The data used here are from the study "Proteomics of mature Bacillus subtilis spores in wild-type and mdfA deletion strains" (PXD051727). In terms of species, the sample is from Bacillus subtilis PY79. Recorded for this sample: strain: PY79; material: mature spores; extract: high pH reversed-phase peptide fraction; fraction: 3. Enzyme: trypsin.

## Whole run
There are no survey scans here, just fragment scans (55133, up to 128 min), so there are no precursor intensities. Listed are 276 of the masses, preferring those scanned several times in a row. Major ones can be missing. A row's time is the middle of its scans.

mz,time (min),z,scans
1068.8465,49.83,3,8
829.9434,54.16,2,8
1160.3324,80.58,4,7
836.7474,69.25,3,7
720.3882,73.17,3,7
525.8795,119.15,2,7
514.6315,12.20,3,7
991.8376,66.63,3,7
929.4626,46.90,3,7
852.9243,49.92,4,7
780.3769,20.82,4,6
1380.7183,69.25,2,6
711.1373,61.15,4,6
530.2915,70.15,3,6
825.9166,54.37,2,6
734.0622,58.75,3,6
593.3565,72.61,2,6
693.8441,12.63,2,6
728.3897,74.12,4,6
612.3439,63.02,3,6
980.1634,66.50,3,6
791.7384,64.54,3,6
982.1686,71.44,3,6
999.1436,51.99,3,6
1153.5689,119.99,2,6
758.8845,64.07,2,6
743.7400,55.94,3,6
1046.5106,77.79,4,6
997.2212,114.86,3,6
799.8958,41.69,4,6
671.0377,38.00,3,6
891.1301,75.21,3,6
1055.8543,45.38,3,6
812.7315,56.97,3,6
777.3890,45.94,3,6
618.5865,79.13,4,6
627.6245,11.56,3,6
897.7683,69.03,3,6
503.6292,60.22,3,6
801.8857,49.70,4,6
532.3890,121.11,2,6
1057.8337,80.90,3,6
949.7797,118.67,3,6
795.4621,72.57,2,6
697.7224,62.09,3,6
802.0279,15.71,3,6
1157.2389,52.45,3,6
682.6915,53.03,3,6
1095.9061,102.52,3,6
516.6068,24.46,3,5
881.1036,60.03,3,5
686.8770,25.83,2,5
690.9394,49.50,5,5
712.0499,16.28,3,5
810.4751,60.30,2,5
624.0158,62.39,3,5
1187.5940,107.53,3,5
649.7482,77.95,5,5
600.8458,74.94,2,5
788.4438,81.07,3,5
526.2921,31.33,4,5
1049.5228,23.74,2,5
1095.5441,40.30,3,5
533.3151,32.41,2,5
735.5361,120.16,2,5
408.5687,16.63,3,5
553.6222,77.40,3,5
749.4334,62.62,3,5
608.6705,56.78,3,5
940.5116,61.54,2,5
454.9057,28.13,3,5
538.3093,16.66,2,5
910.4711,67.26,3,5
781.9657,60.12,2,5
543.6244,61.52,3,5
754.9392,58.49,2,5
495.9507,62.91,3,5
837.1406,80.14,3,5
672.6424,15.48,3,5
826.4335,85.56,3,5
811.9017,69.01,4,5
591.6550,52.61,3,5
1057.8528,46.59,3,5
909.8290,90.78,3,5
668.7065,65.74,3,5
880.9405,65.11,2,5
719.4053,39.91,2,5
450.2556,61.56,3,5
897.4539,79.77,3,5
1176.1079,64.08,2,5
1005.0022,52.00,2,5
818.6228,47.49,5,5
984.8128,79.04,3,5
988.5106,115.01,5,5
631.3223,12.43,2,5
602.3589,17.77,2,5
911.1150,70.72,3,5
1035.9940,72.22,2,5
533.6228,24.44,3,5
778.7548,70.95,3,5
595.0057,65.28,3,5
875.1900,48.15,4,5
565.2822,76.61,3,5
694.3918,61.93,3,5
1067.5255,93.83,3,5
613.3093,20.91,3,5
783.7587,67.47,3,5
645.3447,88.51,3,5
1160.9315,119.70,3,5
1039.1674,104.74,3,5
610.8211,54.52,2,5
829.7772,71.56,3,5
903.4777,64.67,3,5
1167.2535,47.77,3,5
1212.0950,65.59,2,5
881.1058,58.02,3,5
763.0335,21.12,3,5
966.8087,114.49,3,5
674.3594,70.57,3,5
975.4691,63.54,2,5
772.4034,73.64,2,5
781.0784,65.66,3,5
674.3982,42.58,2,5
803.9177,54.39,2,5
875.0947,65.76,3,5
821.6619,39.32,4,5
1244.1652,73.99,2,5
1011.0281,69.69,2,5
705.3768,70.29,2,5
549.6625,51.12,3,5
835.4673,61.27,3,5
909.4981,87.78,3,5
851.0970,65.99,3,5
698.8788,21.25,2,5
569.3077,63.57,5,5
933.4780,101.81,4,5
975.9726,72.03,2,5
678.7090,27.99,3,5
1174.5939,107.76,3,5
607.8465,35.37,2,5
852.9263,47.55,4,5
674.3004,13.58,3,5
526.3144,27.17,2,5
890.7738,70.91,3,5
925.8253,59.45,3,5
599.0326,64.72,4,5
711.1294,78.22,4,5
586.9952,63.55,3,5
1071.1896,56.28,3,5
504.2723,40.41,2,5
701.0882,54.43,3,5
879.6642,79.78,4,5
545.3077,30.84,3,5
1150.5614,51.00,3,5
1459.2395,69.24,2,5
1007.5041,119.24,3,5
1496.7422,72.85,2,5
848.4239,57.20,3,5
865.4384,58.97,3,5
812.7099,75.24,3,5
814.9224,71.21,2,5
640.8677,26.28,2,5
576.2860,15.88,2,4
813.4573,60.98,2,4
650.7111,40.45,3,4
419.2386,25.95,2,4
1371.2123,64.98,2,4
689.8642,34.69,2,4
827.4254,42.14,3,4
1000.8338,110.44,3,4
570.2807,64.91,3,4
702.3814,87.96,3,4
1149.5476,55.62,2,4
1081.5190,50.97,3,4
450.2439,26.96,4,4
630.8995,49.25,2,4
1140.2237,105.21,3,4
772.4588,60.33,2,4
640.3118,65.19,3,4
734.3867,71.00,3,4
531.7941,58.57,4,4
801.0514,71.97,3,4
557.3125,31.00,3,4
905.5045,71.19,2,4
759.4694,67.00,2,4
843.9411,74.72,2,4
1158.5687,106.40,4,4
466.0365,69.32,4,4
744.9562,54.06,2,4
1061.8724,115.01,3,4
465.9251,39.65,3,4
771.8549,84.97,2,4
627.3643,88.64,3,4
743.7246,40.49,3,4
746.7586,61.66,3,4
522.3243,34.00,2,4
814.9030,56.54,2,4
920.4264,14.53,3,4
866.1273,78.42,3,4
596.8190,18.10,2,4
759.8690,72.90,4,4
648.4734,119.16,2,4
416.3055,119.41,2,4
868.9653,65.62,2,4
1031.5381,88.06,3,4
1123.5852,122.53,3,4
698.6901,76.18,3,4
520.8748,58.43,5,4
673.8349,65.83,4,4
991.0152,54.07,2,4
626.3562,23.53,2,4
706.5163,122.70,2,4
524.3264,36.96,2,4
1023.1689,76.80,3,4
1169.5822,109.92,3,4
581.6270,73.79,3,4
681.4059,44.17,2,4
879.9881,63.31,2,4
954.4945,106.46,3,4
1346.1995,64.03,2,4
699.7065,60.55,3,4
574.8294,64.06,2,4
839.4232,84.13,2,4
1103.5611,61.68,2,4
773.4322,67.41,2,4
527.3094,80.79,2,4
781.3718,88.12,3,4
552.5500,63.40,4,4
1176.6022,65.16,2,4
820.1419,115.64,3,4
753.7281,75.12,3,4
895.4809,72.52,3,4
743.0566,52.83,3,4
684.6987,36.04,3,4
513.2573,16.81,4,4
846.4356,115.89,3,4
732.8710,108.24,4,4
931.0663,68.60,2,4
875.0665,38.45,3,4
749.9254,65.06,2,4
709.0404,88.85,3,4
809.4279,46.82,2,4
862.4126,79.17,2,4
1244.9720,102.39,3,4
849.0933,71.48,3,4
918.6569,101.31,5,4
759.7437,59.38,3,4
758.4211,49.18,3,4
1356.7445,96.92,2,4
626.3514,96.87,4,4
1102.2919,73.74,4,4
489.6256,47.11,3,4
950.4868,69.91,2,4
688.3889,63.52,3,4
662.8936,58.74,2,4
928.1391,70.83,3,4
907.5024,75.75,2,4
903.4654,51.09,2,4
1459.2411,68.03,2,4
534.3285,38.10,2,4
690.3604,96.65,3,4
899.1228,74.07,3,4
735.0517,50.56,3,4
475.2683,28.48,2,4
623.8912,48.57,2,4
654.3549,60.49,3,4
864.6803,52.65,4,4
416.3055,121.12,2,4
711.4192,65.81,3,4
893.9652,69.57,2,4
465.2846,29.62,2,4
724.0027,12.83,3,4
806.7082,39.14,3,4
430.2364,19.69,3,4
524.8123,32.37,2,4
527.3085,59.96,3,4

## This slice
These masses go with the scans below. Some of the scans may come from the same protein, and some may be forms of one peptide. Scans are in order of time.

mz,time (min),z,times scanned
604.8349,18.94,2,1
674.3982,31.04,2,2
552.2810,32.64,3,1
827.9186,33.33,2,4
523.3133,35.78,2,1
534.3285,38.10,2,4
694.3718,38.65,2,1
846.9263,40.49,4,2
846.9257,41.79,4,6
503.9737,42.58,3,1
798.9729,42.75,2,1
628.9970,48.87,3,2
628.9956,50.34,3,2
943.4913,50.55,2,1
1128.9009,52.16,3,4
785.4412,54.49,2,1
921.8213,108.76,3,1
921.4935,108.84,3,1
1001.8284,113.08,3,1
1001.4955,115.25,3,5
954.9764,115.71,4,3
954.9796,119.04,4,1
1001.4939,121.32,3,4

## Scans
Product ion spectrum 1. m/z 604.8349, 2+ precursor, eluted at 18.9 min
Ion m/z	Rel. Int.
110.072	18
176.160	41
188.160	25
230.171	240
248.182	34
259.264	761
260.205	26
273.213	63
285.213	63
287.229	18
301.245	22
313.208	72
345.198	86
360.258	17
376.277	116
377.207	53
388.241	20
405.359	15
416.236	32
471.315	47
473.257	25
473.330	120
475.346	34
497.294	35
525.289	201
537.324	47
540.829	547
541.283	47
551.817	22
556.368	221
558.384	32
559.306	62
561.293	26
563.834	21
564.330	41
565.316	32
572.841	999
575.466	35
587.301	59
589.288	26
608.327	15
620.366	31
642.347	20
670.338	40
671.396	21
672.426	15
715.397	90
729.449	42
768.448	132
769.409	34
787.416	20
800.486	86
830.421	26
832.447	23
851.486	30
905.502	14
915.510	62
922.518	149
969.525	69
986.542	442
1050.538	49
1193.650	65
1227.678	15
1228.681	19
Fragment annotation: y(1) (376.277), y(2) (475.346), b(1) (345.198), b(2) (416.236), b(3) (473.257), b(4) (587.301), y(3)-CH4SO (558.384), y(4)-CH4SO (672.426), y(5)-CH4SO (729.449), y(6)-CH4SO (800.486), b(5)-CH4SO (670.338), b(6)-CH4SO (769.409), a(2) (388.241), a(4) (559.306), precursor-CH4SO++ (572.841), cleaved tag (230.171)
First choice: (+229.16)-DAGNM(+15.99)VK(+229.16)
Confidence: 90%
Close rivals: none
From: Protein SspF (sspF, P37549)

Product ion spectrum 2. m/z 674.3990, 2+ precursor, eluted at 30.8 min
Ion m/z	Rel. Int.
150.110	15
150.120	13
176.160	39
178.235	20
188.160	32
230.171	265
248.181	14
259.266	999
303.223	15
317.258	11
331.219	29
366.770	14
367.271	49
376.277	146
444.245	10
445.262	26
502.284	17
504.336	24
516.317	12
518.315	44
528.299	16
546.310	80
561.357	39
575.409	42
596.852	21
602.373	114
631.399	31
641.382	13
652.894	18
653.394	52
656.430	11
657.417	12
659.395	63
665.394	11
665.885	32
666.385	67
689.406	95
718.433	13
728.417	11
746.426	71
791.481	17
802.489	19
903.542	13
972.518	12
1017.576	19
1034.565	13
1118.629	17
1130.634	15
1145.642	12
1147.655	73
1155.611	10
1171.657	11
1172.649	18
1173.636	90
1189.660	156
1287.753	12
Fragment annotation: y(1) (376.277), y(3) (602.373), y(4) (689.406), y(5) (802.489), y(6) (903.542), y(7) (1017.576), b(1) (331.219), b(2) (445.262), b(3) (546.310), b(4) (659.395), b(5) (746.426), b(7) (972.518), b(3)-H2O (528.299), b(4)-H2O (641.382), b(5)-H2O (728.417), a(1) (303.223), a(3) (518.315), a(4) (631.399), a(5) (718.433), precursor-H2O++ (665.394), precursor-NH3++ (665.885), cleaved tag (230.171)
First choice: (+229.16)-TNTISPEK(+229.16)
Confidence: 99%
Close rivals: none
From: Spore coat protein E (cotE, P14016)

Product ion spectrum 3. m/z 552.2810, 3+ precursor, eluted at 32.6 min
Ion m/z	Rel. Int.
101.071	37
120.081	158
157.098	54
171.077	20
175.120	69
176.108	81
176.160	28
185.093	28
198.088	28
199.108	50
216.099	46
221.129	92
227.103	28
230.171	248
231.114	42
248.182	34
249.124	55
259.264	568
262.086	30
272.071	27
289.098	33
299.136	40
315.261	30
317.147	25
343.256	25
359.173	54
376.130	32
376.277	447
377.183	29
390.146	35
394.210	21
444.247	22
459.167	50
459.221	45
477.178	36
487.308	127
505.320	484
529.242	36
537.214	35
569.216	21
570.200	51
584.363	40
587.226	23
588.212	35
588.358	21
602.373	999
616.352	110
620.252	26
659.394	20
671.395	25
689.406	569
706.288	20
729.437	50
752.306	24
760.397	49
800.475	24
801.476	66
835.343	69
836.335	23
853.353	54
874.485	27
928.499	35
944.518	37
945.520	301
Against scan 2, this peptide measures about 307.04 Da heavier. The peaks in common include that scan's y(1), y(3) and y(4). Moved by the same mass: that scan's b(2) to 752.306 (b(6) here), b(3) to 853.353 (b(7) here).
Fragment annotation: y(1) (376.277), y(2) (505.320), y(3) (602.373), y(4) (689.406), b(2) (249.124), b(3) (377.183), b(4) (537.214), b(6) (752.306), b(7) (853.353), y(2)-H2O (487.308), y(3)-H2O (584.363), y(4)-H2O (671.395), b(2)-H2O (231.114), b(3)-H2O (359.173), b(5)-H2O (620.252), b(7)-H2O (835.343), b(7)-NH3 (836.335), a(2) (221.129), int. SP-CO (157.098), int. SP (185.093), int. TN-H2O (198.088), int. PE-CO (199.108), int. TN (216.099), int. PE (227.103), int. C(+57.02)T (262.086), int. QC(+57.02) (289.098), int. TNT-H2O (299.136), int. TNT (317.147), int. C(+57.02)TN (376.130), int. TQC(+57.02) (390.146), int. C(+57.02)TNT (477.178), immonium Q (101.071), immonium F (120.081), cleaved tag (230.171)
First choice: FTQC(+57.02)TNTISPEK(+229.16)
Confidence: 99%
Close rivals: none
From: Spore coat protein E (cotE, P14016)

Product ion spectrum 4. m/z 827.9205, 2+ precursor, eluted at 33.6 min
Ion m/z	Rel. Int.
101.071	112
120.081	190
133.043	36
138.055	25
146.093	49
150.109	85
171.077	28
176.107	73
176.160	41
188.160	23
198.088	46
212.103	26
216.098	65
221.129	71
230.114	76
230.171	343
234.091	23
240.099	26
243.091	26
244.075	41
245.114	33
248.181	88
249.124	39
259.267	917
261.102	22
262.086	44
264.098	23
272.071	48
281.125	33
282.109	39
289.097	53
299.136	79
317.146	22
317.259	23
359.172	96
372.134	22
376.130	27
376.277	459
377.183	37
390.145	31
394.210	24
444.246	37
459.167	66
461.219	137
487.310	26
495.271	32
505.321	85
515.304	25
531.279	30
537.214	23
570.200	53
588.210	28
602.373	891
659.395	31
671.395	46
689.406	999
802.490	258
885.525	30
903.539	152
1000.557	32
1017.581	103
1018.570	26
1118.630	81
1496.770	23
Same neutral mass as scan 3, at another charge. Shared peaks include scan 3's b(2), b(3), b(4), y(1), y(2), y(3) and y(4).
Fragment annotation: y(1) (376.277), y(2) (505.321), y(3) (602.373), y(4) (689.406), y(5) (802.490), y(6) (903.539), y(7) (1017.581), y(8) (1118.630), b(2) (249.124), b(3) (377.183), b(4) (537.214), y(2)-H2O (487.310), y(4)-H2O (671.395), y(6)-H2O (885.525), y(7)-NH3 (1000.557), b(3)-H2O (359.172), a(2) (221.129), int. TN-H2O (198.088), int. TQ-H2O (212.103), int. TN (216.098), int. TQ (230.114), int. C(+57.02)T-CO (234.091), int. C(+57.02)T-H2O (244.075), int. QC(+57.02)-CO (261.102), int. C(+57.02)T (262.086), int. QC(+57.02) (289.097), int. TNT-H2O (299.136), int. TNT (317.146), int. TQC(+57.02)-H2O (372.134), int. C(+57.02)TN (376.130), int. TQC(+57.02) (390.145), immonium Q (101.071), immonium F (120.081), immonium C(cam) (133.043), cleaved tag (230.171)
First choice: FTQC(+57.02)TNTISPEK(+229.16)
Confidence: 99%
Close rivals: none
From: Spore coat protein E (cotE, P14016)

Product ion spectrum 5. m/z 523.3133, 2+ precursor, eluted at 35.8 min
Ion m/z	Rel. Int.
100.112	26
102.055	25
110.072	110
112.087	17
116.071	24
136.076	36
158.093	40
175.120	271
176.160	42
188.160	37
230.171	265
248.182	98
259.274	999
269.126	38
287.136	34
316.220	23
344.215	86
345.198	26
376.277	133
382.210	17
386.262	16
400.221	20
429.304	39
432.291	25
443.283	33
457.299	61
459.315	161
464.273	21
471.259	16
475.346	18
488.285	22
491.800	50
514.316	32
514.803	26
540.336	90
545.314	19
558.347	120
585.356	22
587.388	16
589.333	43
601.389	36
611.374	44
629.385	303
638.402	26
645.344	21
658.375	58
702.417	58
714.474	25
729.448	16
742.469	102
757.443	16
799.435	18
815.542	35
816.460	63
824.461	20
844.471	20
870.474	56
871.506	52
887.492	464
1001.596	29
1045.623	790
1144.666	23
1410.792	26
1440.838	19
Fragment annotation: y(1) (175.120), y(4) (488.285), y(5) (589.333), y(6) (702.417), b(1) (344.215), b(2) (457.299), b(3) (558.347), b(4) (629.385), b(5) (742.469), b(6) (871.506), y(1)-NH3 (158.093), y(2)-NH3 (287.136), y(3)-NH3 (400.221), y(4)-NH3 (471.259), b(3)-H2O (540.336), b(4)-H2O (611.374), a(1) (316.220), a(2) (429.304), a(4) (601.389), a(5) (714.474), precursor-H2O++ (514.316), precursor-NH3++ (514.803), precursor (1045.623), immonium E (102.055), immonium R-NH3 (112.087), cleaved tag (230.171)
First choice: (+229.16)-NLTAIER
Confidence: 99%
Close rivals: none
From: Uncharacterized protein YflK (yflK, O34542)

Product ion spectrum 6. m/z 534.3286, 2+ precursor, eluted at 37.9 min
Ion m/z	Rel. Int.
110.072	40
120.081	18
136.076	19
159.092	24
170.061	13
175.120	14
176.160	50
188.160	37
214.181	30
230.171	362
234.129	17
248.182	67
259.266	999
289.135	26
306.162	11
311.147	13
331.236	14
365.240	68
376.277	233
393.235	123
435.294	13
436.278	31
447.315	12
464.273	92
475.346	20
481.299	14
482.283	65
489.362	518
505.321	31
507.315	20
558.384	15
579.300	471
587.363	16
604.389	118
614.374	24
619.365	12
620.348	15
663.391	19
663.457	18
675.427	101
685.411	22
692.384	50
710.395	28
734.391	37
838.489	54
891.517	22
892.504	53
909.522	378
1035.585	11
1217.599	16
Fragment annotation: no ion series assigned
First choice: no confident match

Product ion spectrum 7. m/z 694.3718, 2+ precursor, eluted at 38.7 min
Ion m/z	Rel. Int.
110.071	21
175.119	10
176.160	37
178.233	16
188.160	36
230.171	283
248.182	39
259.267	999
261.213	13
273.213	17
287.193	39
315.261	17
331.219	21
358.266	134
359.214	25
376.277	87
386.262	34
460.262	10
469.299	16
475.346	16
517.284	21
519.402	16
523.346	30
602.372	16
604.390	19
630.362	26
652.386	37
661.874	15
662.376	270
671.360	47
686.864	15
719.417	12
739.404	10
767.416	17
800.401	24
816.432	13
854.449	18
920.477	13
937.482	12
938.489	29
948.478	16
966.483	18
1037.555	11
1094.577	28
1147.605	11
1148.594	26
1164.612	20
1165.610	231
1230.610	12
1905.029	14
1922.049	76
Fragment annotation: y(1) (376.277), y(2) (523.346), y(3) (652.386), y(4) (767.416), y(5) (854.449), b(1) (287.193), b(2) (386.262), y(6)-CH4SO (937.482), b(3)-CH4SO (469.299), b(5)-CH4SO (671.360), b(6)-CH4SO (800.401), a(2) (358.266), precursor-CH4SO++ (661.874), cleaved tag (230.171), precursor-CH4SO++ 13C (662.376), y(6)-CH4SO 13C (938.489)
First choice: (+229.16)-GVM(+15.99)SDEFK(+229.16) picked at isotope +1
Confidence: 90%
Close rivals: none
From: Protein SspF (sspF, P37549)

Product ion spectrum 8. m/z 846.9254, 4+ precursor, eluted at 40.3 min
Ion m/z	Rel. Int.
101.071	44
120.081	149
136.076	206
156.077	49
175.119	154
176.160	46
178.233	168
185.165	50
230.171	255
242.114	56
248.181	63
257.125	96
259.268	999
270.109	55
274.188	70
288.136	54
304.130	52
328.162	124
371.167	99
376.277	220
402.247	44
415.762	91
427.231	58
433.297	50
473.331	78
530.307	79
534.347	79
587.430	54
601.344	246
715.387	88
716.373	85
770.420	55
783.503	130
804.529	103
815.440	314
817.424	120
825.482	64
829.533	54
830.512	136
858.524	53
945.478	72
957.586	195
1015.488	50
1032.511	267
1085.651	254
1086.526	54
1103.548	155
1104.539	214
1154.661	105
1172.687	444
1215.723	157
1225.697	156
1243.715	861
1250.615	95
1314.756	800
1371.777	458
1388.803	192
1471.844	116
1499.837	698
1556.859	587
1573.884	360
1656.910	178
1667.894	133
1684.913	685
Fragment annotation: y(1) (175.119), y(2) (274.188), y(3) (402.247), y(4) (530.307), y(5) (601.344), y(6) (715.387), y(8) (945.478), y(9) (1032.511), y(10) (1103.548), y(11) (1250.615), b(1) (587.430), b(3) (829.533), b(4) (957.586), b(5) (1085.651), b(6) (1172.687), b(7) (1243.715), y(9)-NH3 (1015.488), y(10)-NH3 (1086.526), a(7) (1215.723), int. AQQ (328.162), int. QNQ (371.167), int. AQQV (427.231), immonium Q (101.071), immonium F (120.081), cleaved tag (230.171)
First choice: (+229.16)-K(+229.16)QNQQSASGQGQFGTEFASETNAQQVR
Confidence: 75%
Close rivals: none

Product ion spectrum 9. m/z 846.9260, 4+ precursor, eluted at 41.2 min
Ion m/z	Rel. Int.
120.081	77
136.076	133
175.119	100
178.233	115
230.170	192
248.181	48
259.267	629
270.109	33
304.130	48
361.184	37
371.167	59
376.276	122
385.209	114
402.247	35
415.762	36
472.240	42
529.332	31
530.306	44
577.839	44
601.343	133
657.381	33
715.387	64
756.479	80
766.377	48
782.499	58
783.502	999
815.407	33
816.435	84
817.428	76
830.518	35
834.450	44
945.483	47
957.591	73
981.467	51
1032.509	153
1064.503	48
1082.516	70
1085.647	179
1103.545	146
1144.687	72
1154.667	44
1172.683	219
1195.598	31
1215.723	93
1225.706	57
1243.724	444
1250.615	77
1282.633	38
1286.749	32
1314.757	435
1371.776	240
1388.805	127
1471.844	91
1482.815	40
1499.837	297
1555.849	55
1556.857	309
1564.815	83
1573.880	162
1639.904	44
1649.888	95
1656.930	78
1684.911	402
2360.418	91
Fragment annotation: y(1) (175.119), y(3) (402.247), y(4) (530.306), y(5) (601.343), y(6) (715.387), y(7) (816.435), y(8) (945.483), y(9) (1032.509), y(10) (1103.545), y(11) (1250.615), b(4) (957.591), b(5) (1085.647), b(6) (1172.683), b(7) (1243.724), b(6)-H2O (1154.667), b(6)-H2O++ (577.839), b(7)-H2O (1225.706), a(6) (1144.687), a(7) (1215.723), int. QNQ (371.167), immonium F (120.081), cleaved tag (230.170)
First choice: (+229.16)-K(+229.16)QNQQSASGQGQFGTEFASETNAQQVR
Confidence: 75%
Close rivals: none

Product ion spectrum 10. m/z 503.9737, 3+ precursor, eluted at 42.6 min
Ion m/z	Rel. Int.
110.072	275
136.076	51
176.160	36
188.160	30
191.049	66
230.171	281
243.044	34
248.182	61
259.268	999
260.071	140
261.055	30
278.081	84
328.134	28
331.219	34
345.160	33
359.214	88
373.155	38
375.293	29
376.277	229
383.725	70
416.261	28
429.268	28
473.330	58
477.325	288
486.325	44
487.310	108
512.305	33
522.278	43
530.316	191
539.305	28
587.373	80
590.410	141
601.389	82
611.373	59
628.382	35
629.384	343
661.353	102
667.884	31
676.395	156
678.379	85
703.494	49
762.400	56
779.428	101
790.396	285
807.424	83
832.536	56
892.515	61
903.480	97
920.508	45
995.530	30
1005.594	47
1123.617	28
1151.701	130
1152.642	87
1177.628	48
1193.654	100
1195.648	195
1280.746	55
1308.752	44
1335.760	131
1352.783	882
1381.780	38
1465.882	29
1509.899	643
Fragment annotation: y(1) (376.277), y(2) (477.325), y(3) (590.410), y(4) (703.494), y(5) (832.536), y(7) (1151.701), b(1) (359.214), b(2) (522.278), b(3) (678.379), b(4) (807.424), b(5) (920.508), b(3)-NH3 (661.353), b(4)-NH3 (790.396), b(5)-NH3 (903.480), a(1) (331.219), a(4) (779.428), a(5) (892.515), immonium Y (136.076), cleaved tag (230.171)
First choice: (+229.16)-EYREIITK(+229.16)
Confidence: 99%
Close rivals: none
From: Spore coat protein E (cotE, P14016)

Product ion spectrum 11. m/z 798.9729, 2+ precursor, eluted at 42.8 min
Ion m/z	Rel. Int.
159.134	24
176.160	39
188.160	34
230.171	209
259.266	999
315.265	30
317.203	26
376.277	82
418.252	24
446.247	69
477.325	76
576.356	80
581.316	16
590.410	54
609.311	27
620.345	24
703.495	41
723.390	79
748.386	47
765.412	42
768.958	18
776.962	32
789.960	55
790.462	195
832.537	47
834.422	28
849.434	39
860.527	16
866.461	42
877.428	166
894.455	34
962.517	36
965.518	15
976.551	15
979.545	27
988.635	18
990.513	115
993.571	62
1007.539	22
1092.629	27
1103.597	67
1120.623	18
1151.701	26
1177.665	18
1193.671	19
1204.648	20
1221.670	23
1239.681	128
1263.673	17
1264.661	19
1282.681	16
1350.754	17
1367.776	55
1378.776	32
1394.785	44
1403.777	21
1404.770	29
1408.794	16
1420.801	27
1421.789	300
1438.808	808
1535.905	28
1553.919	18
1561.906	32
Compared with scan 10, this peptide measures about 87.03 Da heavier. Recurring here: that scan's y(1), y(2), y(3), y(4), y(5) and y(7). Moved by the same mass: that scan's b(1) to 446.247 (b(2) here), b(2) to 609.311 (b(3) here), b(3) to 765.412 (b(4) here), b(4) to 894.455 (b(5) here), b(5) to 1007.539 (b(6) here).
Fragment annotation: y(1) (376.277), y(2) (477.325), y(3) (590.410), y(4) (703.495), y(5) (832.537), y(6) (988.635), y(7) (1151.701), y(7)++ (576.356), b(1) (317.203), b(2) (446.247), b(3) (609.311), b(4) (765.412), b(5) (894.455), b(6) (1007.539), b(7) (1120.623), b(8) (1221.670), b(4)-NH3 (748.386), b(5)-NH3 (877.428), b(6)-NH3 (990.513), b(7)-NH3 (1103.597), b(8)-NH3 (1204.648), a(2) (418.252), a(3) (581.316), a(5) (866.461), a(6) (979.545), a(7) (1092.629), a(8) (1193.671), precursor-NH3++ (790.462), cleaved tag (230.171)
First choice: (+229.16)-SEYREIITK(+229.16)
Confidence: 99%
Close rivals: none
From: Spore coat protein E (cotE, P14016)

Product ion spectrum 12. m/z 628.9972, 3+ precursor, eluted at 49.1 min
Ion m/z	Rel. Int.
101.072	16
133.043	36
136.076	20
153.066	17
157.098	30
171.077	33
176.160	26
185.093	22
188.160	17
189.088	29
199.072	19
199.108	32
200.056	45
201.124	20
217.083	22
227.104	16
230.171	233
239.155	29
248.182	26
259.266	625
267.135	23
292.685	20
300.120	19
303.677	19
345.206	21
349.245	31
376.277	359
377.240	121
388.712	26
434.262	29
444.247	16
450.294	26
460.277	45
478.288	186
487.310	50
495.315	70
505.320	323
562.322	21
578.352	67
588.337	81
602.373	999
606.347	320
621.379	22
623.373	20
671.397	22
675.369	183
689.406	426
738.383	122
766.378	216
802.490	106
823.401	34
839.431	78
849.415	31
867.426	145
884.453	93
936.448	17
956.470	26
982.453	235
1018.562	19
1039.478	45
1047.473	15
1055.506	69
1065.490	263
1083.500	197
Against scan 4, the neutral mass is about 230.14 Da heavier. Shared peaks include scan 4's y(1), y(2), y(3), y(4) and y(5).
Fragment annotation: y(1) (376.277), y(2) (505.320), y(3) (602.373), y(4) (689.406), y(4)++ (345.206), y(5) (802.490), y(7) (1018.562), b(1) (377.240), b(2) (478.288), b(3) (606.347), b(4) (766.378), b(5) (867.426), b(6) (982.453), b(7) (1083.500), y(2)-H2O (487.310), y(3)-H2O++ (292.685), y(4)-H2O (671.397), b(2)-H2O (460.277), b(3)-H2O (588.337), b(5)-H2O (849.415), b(7)-H2O (1065.490), a(1) (349.245), a(2) (450.294), a(3) (578.352), a(4) (738.383), a(5) (839.431), a(7) (1055.506), int. SP-CO (157.098), int. SP (185.093), int. TN(+0.98)-CO (189.088), int. TN(+0.98)-H2O (199.072), int. PE-CO (199.108), int. IS (201.124), int. TN(+0.98) (217.083), int. PE (227.104), immonium Q (101.072), immonium C(cam) (133.043), cleaved tag (230.171)
First choice: (+229.16)-FTQC(+57.02)TN(+0.98)TISPEK(+229.16)
Confidence: 99%
Close rivals: none
From: Spore coat protein E (cotE, P14016)

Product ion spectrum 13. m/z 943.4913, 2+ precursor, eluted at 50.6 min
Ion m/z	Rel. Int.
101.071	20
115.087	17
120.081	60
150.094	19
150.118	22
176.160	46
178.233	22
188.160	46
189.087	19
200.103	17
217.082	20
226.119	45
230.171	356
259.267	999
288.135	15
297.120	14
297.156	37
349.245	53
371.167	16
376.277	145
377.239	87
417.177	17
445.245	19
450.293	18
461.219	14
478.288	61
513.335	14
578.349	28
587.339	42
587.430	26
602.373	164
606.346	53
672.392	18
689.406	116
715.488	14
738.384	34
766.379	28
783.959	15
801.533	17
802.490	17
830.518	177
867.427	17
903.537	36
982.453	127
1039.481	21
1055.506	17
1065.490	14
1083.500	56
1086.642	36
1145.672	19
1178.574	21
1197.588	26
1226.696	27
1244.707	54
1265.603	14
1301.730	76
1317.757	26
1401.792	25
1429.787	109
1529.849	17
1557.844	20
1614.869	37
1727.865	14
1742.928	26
Fragment annotation: y(1) (376.277), y(3) (602.373), y(4) (689.406), y(5) (802.490), y(6) (903.537), b(1) (377.239), b(2) (478.288), b(3) (606.346), b(4) (766.379), b(5) (867.427), b(6) (982.453), b(7) (1083.500), b(7)-H2O (1065.490), b(8)-H2O (1178.574), b(9)-H2O (1265.603), a(1) (349.245), a(2) (450.293), a(3) (578.349), a(4) (738.384), a(7) (1055.506), immonium Q (101.071), immonium F (120.081), cleaved tag (230.171)
First choice: (+229.16)-FTQC(+57.02)TN(+0.98)TISPEK(+229.16) picked at isotope +1
Confidence: 90%
Close rivals: none
From: Spore coat protein E (cotE, P14016)

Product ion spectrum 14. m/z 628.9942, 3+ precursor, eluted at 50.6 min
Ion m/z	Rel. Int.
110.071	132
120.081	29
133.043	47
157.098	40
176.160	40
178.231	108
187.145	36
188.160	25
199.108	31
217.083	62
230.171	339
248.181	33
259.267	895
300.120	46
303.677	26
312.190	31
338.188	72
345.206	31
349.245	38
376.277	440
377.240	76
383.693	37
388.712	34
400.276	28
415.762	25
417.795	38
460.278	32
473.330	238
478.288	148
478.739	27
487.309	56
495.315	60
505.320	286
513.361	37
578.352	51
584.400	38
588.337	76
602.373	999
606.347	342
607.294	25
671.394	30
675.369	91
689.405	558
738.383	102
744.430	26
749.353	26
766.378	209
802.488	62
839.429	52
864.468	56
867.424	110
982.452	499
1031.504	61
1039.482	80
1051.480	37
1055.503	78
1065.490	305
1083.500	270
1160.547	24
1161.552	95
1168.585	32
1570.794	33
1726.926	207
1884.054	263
The same precursor as scan 12. The peaks in common include that scan's b(6), b(7), y(1), y(2), y(3), y(4), y(4)++ and y(5).
Fragment annotation: y(1) (376.277), y(2) (505.320), y(3) (602.373), y(4) (689.405), y(4)++ (345.206), y(5) (802.488), b(1) (377.240), b(2) (478.288), b(3) (606.347), b(4) (766.378), b(5) (867.424), b(6) (982.452), b(7) (1083.500), y(2)-H2O (487.309), y(4)-H2O (671.394), b(2)-H2O (460.278), b(3)-H2O (588.337), b(4)-NH3 (749.353), b(7)-H2O (1065.490), a(1) (349.245), a(3) (578.352), a(4) (738.383), a(5) (839.429), a(7) (1055.503), int. TN(+0.98) (217.083), immonium F (120.081), immonium C(cam) (133.043), cleaved tag (230.171)
First choice: (+229.16)-FTQC(+57.02)TN(+0.98)TISPEK(+229.16)
Confidence: 99%
Close rivals: none
From: Spore coat protein E (cotE, P14016)

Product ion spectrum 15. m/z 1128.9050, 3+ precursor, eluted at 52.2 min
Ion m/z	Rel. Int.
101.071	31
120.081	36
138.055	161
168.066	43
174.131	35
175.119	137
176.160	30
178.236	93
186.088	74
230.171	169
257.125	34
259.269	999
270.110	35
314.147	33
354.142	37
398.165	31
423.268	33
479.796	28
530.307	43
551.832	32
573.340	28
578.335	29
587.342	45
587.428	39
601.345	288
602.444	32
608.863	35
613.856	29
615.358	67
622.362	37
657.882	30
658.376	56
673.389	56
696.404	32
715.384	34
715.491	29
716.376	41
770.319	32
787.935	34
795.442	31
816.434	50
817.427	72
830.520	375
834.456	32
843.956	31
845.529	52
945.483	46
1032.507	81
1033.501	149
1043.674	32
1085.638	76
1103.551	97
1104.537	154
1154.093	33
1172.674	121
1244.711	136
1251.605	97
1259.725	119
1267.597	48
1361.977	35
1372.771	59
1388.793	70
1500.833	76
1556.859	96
Fragment annotation: y(1) (175.119), y(4) (530.307), y(5) (601.345), y(6) (715.384), y(7) (816.434), y(8) (945.483), y(9) (1032.507), y(10) (1103.551), b(1) (587.428), b(2) (715.491), b(5) (1085.638), b(6) (1172.674), b(7)++ (622.362), b(6)-NH3++ (578.335), b(7)-NH3++ (613.856), int. QGQ (314.147), immonium Q (101.071), immonium F (120.081), cleaved tag (230.171)
First choice: (+229.16)-K(+229.16)QNQQSASGQGQFGTEFASETNAQQVR
Confidence: 75%
Close rivals: none

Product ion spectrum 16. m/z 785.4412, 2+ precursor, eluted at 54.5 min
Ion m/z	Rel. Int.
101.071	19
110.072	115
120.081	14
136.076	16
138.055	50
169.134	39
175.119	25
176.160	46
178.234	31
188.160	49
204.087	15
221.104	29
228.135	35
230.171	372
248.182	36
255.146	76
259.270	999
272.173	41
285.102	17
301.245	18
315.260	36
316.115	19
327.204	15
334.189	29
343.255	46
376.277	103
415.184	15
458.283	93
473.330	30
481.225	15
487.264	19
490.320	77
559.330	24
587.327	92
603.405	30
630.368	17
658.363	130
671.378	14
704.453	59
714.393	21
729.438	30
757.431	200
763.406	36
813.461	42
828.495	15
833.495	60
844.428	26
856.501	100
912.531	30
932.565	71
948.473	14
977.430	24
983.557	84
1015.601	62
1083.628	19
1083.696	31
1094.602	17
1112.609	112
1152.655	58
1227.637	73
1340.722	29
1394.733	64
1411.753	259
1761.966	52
Fragment annotation: y(1) (175.119), y(2) (272.173), y(4) (487.264), y(6) (714.393), y(7) (813.461), y(8) (912.531), y(10) (1112.609), y(11) (1227.637), b(1) (343.255), b(2) (458.283), b(3) (587.327), b(4) (658.363), b(5) (757.431), b(6) (856.501), b(8) (1083.628), y(2)-NH3 (255.146), y(10)-H2O (1094.602), b(9)-H2O (1152.655), a(1) (315.260), a(3) (559.330), a(4) (630.368), a(5) (729.438), int. DEA (316.115), int. VVQ (327.204), int. DEAV (415.184), immonium Q (101.071), cleaved tag (230.171)
First choice: (+229.16)-LDEAVVQVSQPR
Confidence: 70%
Close rivals: (+229.16)-IDEAVVQVSQPR (prob. 25%)
From: Uncharacterized protein YflK (yflK, O34542)

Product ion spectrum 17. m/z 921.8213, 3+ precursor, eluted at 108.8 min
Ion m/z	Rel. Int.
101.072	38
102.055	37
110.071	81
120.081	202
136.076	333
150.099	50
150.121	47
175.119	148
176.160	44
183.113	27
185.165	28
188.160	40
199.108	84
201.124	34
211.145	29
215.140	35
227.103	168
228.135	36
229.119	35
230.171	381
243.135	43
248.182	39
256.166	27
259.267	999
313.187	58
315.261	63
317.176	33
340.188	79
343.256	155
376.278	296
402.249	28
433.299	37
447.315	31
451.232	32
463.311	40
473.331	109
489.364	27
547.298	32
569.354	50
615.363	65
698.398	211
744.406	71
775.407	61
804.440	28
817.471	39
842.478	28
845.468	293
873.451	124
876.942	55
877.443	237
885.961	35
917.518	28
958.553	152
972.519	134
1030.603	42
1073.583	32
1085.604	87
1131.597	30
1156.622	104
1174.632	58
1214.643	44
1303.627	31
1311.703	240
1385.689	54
Fragment annotation: y(1) (175.119), y(3) (402.249), y(5) (615.363), y(6) (744.406), y(7) (873.451), y(8) (972.519), y(9) (1085.604), y(10) (1214.643), y(11) (1311.703), b(1) (343.256), b(3) (569.354), b(4) (698.398), b(5) (845.468), b(6) (958.553), b(7) (1073.583), b(8) (1174.632), b(8)-H2O (1156.622), a(1) (315.261), a(5) (817.471), int. PE-CO (199.108), int. LN(+0.98)-CO (201.124), int. LP (211.145), int. EL-CO (215.140), int. PE (227.103), int. VQ (228.135), int. LN(+0.98) (229.119), int. EL (243.135), int. LPE (340.188), immonium Q (101.072), immonium E (102.055), immonium F (120.081), immonium Y (136.076), cleaved tag (230.171)
First choice: (+229.16)-LPEEFLN(+0.98)TYLPELVEENVQVR picked at isotope +2
Confidence: 90%
Close rivals: none
From: Isoprenyl transferase (uppS, O31751)

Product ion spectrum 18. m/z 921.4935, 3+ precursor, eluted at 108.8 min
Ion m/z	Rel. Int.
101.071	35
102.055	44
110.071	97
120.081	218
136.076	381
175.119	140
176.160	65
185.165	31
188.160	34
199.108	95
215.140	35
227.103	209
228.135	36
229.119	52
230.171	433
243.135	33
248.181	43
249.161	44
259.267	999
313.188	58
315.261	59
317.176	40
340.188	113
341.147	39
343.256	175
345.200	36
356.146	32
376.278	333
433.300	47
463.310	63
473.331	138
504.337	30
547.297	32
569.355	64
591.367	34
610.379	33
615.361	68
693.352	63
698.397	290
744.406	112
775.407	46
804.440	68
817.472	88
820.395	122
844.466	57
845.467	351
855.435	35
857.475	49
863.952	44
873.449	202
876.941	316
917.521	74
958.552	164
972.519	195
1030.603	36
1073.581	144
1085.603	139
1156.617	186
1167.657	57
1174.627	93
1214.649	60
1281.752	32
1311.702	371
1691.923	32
Fragment annotation: y(1) (175.119), y(5) (615.361), y(6) (744.406), y(7) (873.449), y(8) (972.519), y(9) (1085.603), y(10) (1214.649), y(11) (1311.702), b(1) (343.256), b(3) (569.355), b(4) (698.397), b(5) (845.467), b(6) (958.552), b(7) (1073.581), b(8) (1174.627), y(7)-H2O (855.435), b(8)-H2O (1156.617), a(1) (315.261), a(5) (817.472), int. PE-CO (199.108), int. EL-CO (215.140), int. PE (227.103), int. VQ (228.135), int. LN(+0.98) (229.119), int. EL (243.135), int. LPE (340.188), int. PEE (356.146), immonium Q (101.071), immonium E (102.055), immonium F (120.081), immonium Y (136.076), cleaved tag (230.171)
First choice: (+229.16)-LPEEFLN(+0.98)TYLPELVEENVQVR picked at isotope +1
Confidence: 90%
Close rivals: none
From: Isoprenyl transferase (uppS, O31751)

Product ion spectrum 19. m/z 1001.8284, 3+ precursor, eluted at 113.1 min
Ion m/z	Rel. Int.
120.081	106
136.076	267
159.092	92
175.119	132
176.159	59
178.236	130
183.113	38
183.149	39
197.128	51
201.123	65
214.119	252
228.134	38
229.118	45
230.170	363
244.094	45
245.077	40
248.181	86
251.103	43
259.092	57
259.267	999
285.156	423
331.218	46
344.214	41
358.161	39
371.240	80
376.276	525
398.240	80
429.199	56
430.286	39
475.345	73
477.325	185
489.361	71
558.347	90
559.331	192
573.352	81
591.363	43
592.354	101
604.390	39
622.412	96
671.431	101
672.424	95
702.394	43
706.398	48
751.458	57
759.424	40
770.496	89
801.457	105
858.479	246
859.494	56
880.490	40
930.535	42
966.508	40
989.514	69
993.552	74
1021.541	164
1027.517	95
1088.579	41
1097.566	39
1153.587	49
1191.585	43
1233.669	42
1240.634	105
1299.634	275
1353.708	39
Fragment annotation: y(1) (376.276), y(2) (477.325), y(3) (591.363), y(4) (706.398), y(7) (1027.517), b(1) (331.218), b(2) (430.286), b(3) (559.331), b(5) (801.457), b(6) (858.479), b(7) (1021.541), b(9) (1299.634), y(3)-H2O (573.352), y(5)-H2O (759.424), a(7) (993.552), int. EIEG (429.199), immonium Y (136.076), immonium W (159.092), cleaved tag (230.170)
First choice: (+229.16)-TVEIEGYYDIN(+0.98)VWYSYADNTK(+229.16) picked at isotope +1
Confidence: 90%
Close rivals: none
From: Spore coat protein E (cotE, P14016)

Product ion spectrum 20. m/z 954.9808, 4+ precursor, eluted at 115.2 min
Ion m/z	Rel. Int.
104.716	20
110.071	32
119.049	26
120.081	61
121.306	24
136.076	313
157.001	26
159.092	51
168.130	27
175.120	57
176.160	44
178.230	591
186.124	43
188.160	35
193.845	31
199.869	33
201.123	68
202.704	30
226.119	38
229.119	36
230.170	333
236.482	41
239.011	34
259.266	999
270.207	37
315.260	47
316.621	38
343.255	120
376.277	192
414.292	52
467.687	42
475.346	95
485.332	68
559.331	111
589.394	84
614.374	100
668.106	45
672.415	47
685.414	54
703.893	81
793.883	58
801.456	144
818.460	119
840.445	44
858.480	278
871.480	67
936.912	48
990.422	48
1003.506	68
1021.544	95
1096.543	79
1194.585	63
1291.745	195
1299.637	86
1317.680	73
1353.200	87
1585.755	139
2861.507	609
Fragment annotation: y(1) (175.120), y(9) (1291.745), y(10)++ (703.893), y(15)++ (1003.506), y(16)++ (1096.543), b(3) (559.331), b(4) (672.415), b(5) (801.456), b(6) (858.480), b(7) (1021.544), b(9) (1299.637), y(18)-NH3++ (1194.585), immonium Y (136.076), immonium W (159.092), cleaved tag (230.170)
First choice: (+229.16)-TVEIEGYYDINVWYSYADN(+0.98)TK(+229.16)TEVVTER
Confidence: 90%
Close rivals: none
From: Spore coat protein E (cotE, P14016)

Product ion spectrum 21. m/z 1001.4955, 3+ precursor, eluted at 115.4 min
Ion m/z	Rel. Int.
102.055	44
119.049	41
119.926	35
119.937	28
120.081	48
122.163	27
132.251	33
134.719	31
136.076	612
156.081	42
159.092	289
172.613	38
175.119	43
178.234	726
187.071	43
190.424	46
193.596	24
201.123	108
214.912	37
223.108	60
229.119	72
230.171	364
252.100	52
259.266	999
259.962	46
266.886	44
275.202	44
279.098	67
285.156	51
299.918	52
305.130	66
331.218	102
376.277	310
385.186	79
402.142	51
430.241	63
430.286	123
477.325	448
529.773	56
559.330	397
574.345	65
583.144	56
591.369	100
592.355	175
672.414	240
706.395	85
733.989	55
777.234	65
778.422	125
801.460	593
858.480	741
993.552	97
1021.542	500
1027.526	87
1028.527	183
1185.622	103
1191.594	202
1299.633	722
Compared with scan 20, this peptide measures about 814.43 Da lighter. Shared peaks include scan 20's b(3), b(4), b(5), b(6), b(7) and b(9). Shifted by that mass: that scan's y(9) to 477.325 (y(2) here).
Fragment annotation: y(1) (376.277), y(2) (477.325), y(3) (592.355), y(5) (778.422), b(1) (331.218), b(2) (430.286), b(3) (559.330), b(4) (672.414), b(5) (801.460), b(6) (858.480), b(7) (1021.542), b(9) (1299.633), y(3)-H2O (574.345), a(7) (993.552), int. EG (187.071), int. VE-CO (201.123), int. VE (229.119), int. YD (279.098), immonium E (102.055), immonium Y (136.076), immonium W (159.092), cleaved tag (230.171)
First choice: (+229.16)-TVEIEGYYDINVWYSYADN(+0.98)TK(+229.16)
Confidence: 85%
Close rivals: none
From: Spore coat protein E (cotE, P14016)

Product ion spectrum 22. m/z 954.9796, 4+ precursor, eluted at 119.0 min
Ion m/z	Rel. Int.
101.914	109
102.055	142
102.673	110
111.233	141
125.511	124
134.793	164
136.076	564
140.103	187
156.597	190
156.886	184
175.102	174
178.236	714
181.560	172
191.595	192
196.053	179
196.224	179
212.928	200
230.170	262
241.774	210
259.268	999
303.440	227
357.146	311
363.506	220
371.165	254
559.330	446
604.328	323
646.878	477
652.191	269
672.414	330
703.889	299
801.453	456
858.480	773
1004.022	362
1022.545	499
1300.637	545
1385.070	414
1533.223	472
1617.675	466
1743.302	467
Fragment annotation: y(10)++ (703.889), b(3) (559.330), b(4) (672.414), b(5) (801.453), b(6) (858.480), immonium E (102.055), immonium Y (136.076), cleaved tag (230.170)
First choice: (+229.16)-TVEIEGYYDINVWYSYADN(+0.98)TK(+229.16)TEVVTER
Confidence: 35%
Close rivals: none
From: Spore coat protein E (cotE, P14016), if the peptide is right

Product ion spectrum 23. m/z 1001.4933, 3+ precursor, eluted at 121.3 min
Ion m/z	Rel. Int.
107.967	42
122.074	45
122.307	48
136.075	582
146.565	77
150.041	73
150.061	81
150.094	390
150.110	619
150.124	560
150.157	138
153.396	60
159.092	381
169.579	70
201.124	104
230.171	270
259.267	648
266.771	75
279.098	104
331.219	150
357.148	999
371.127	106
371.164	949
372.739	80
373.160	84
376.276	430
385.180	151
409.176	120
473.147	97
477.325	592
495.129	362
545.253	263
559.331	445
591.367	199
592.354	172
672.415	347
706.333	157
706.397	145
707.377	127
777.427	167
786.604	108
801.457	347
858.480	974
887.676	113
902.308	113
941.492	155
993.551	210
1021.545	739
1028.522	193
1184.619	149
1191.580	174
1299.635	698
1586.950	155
Same precursor as scan 21, but 6 min later. Shared peaks include that scan's b(4), b(5), b(6), b(7), b(9), y(1), y(2) and y(3).
Fragment annotation: y(1) (376.276), y(2) (477.325), y(3) (592.354), y(4) (707.377), y(7) (1028.522), y(8) (1191.580), b(1) (331.219), b(3) (559.331), b(4) (672.415), b(5) (801.457), b(6) (858.480), b(7) (1021.545), b(8) (1184.619), b(9) (1299.635), a(7) (993.551), int. YD (279.098), immonium Y (136.075), immonium W (159.092), cleaved tag (230.171)
First choice: (+229.16)-TVEIEGYYDINVWYSYADN(+0.98)TK(+229.16)
Confidence: 85%
Close rivals: none
From: Spore coat protein E (cotE, P14016)

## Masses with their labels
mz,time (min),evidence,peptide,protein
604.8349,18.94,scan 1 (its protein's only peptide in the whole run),(+229.16)-DAGNM(+15.99)VK(+229.16),sspF (rests on one peptide)
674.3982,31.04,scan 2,(+229.16)-TNTISPEK(+229.16),cotE
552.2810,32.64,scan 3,FTQC(+57.02)TNTISPEK(+229.16),cotE
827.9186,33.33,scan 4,FTQC(+57.02)TNTISPEK(+229.16),cotE
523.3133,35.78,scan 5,(+229.16)-NLTAIER,yflK
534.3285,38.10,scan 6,unlabelled,-
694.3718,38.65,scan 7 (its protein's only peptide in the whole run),(+229.16)-GVM(+15.99)SDEFK(+229.16) picked at isotope +1,sspF (rests on one peptide)
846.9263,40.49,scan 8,(+229.16)-K(+229.16)QNQQSASGQGQFGTEFASETNAQQVR (uncertain),-
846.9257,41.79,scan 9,(+229.16)-K(+229.16)QNQQSASGQGQFGTEFASETNAQQVR (uncertain),-
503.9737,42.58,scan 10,(+229.16)-EYREIITK(+229.16),cotE
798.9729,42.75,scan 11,(+229.16)-SEYREIITK(+229.16),cotE
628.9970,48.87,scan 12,(+229.16)-FTQC(+57.02)TN(+0.98)TISPEK(+229.16),cotE
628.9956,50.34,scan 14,(+229.16)-FTQC(+57.02)TN(+0.98)TISPEK(+229.16),cotE
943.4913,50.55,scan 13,(+229.16)-FTQC(+57.02)TN(+0.98)TISPEK(+229.16) picked at isotope +1,cotE
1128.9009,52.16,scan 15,(+229.16)-K(+229.16)QNQQSASGQGQFGTEFASETNAQQVR (uncertain),-
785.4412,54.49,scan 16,(+229.16)-LDEAVVQVSQPR (I or L uncertain),yflK
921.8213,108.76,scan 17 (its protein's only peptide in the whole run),(+229.16)-LPEEFLN(+0.98)TYLPELVEENVQVR picked at isotope +2,uppS (rests on one peptide)
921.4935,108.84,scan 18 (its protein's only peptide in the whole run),(+229.16)-LPEEFLN(+0.98)TYLPELVEENVQVR picked at isotope +1,uppS (rests on one peptide)
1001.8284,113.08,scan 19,(+229.16)-TVEIEGYYDIN(+0.98)VWYSYADNTK(+229.16) picked at isotope +1,cotE
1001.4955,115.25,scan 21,(+229.16)-TVEIEGYYDINVWYSYADN(+0.98)TK(+229.16),cotE
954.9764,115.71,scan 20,(+229.16)-TVEIEGYYDINVWYSYADN(+0.98)TK(+229.16)TEVVTER,cotE
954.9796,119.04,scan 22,(+229.16)-TVEIEGYYDINVWYSYADN(+0.98)TK(+229.16)TEVVTER (only a guess),"cotE, if the peptide is right"
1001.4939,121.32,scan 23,(+229.16)-TVEIEGYYDINVWYSYADN(+0.98)TK(+229.16),cotE

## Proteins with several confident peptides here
- Scans 1 and 7: 2 peptides of Protein SspF (sspF, P37549). These scans cover residues 6-13 and 38-44 of its 61 residues.
- Scans 2, 3, 4, 10, 11, 12, 13, 14, 19, 20, 21 and 23: 6 peptides of Spore coat protein E (cotE, P14016). These scans cover residues 2-10, 19-30 and 53-80 of its 181 residues. Scan 22 may belong here too.
- Scans 5 and 16: 2 peptides of Uncharacterized protein YflK (yflK, O34542). These scans cover residues 110-121 and 189-195 of its 221 residues.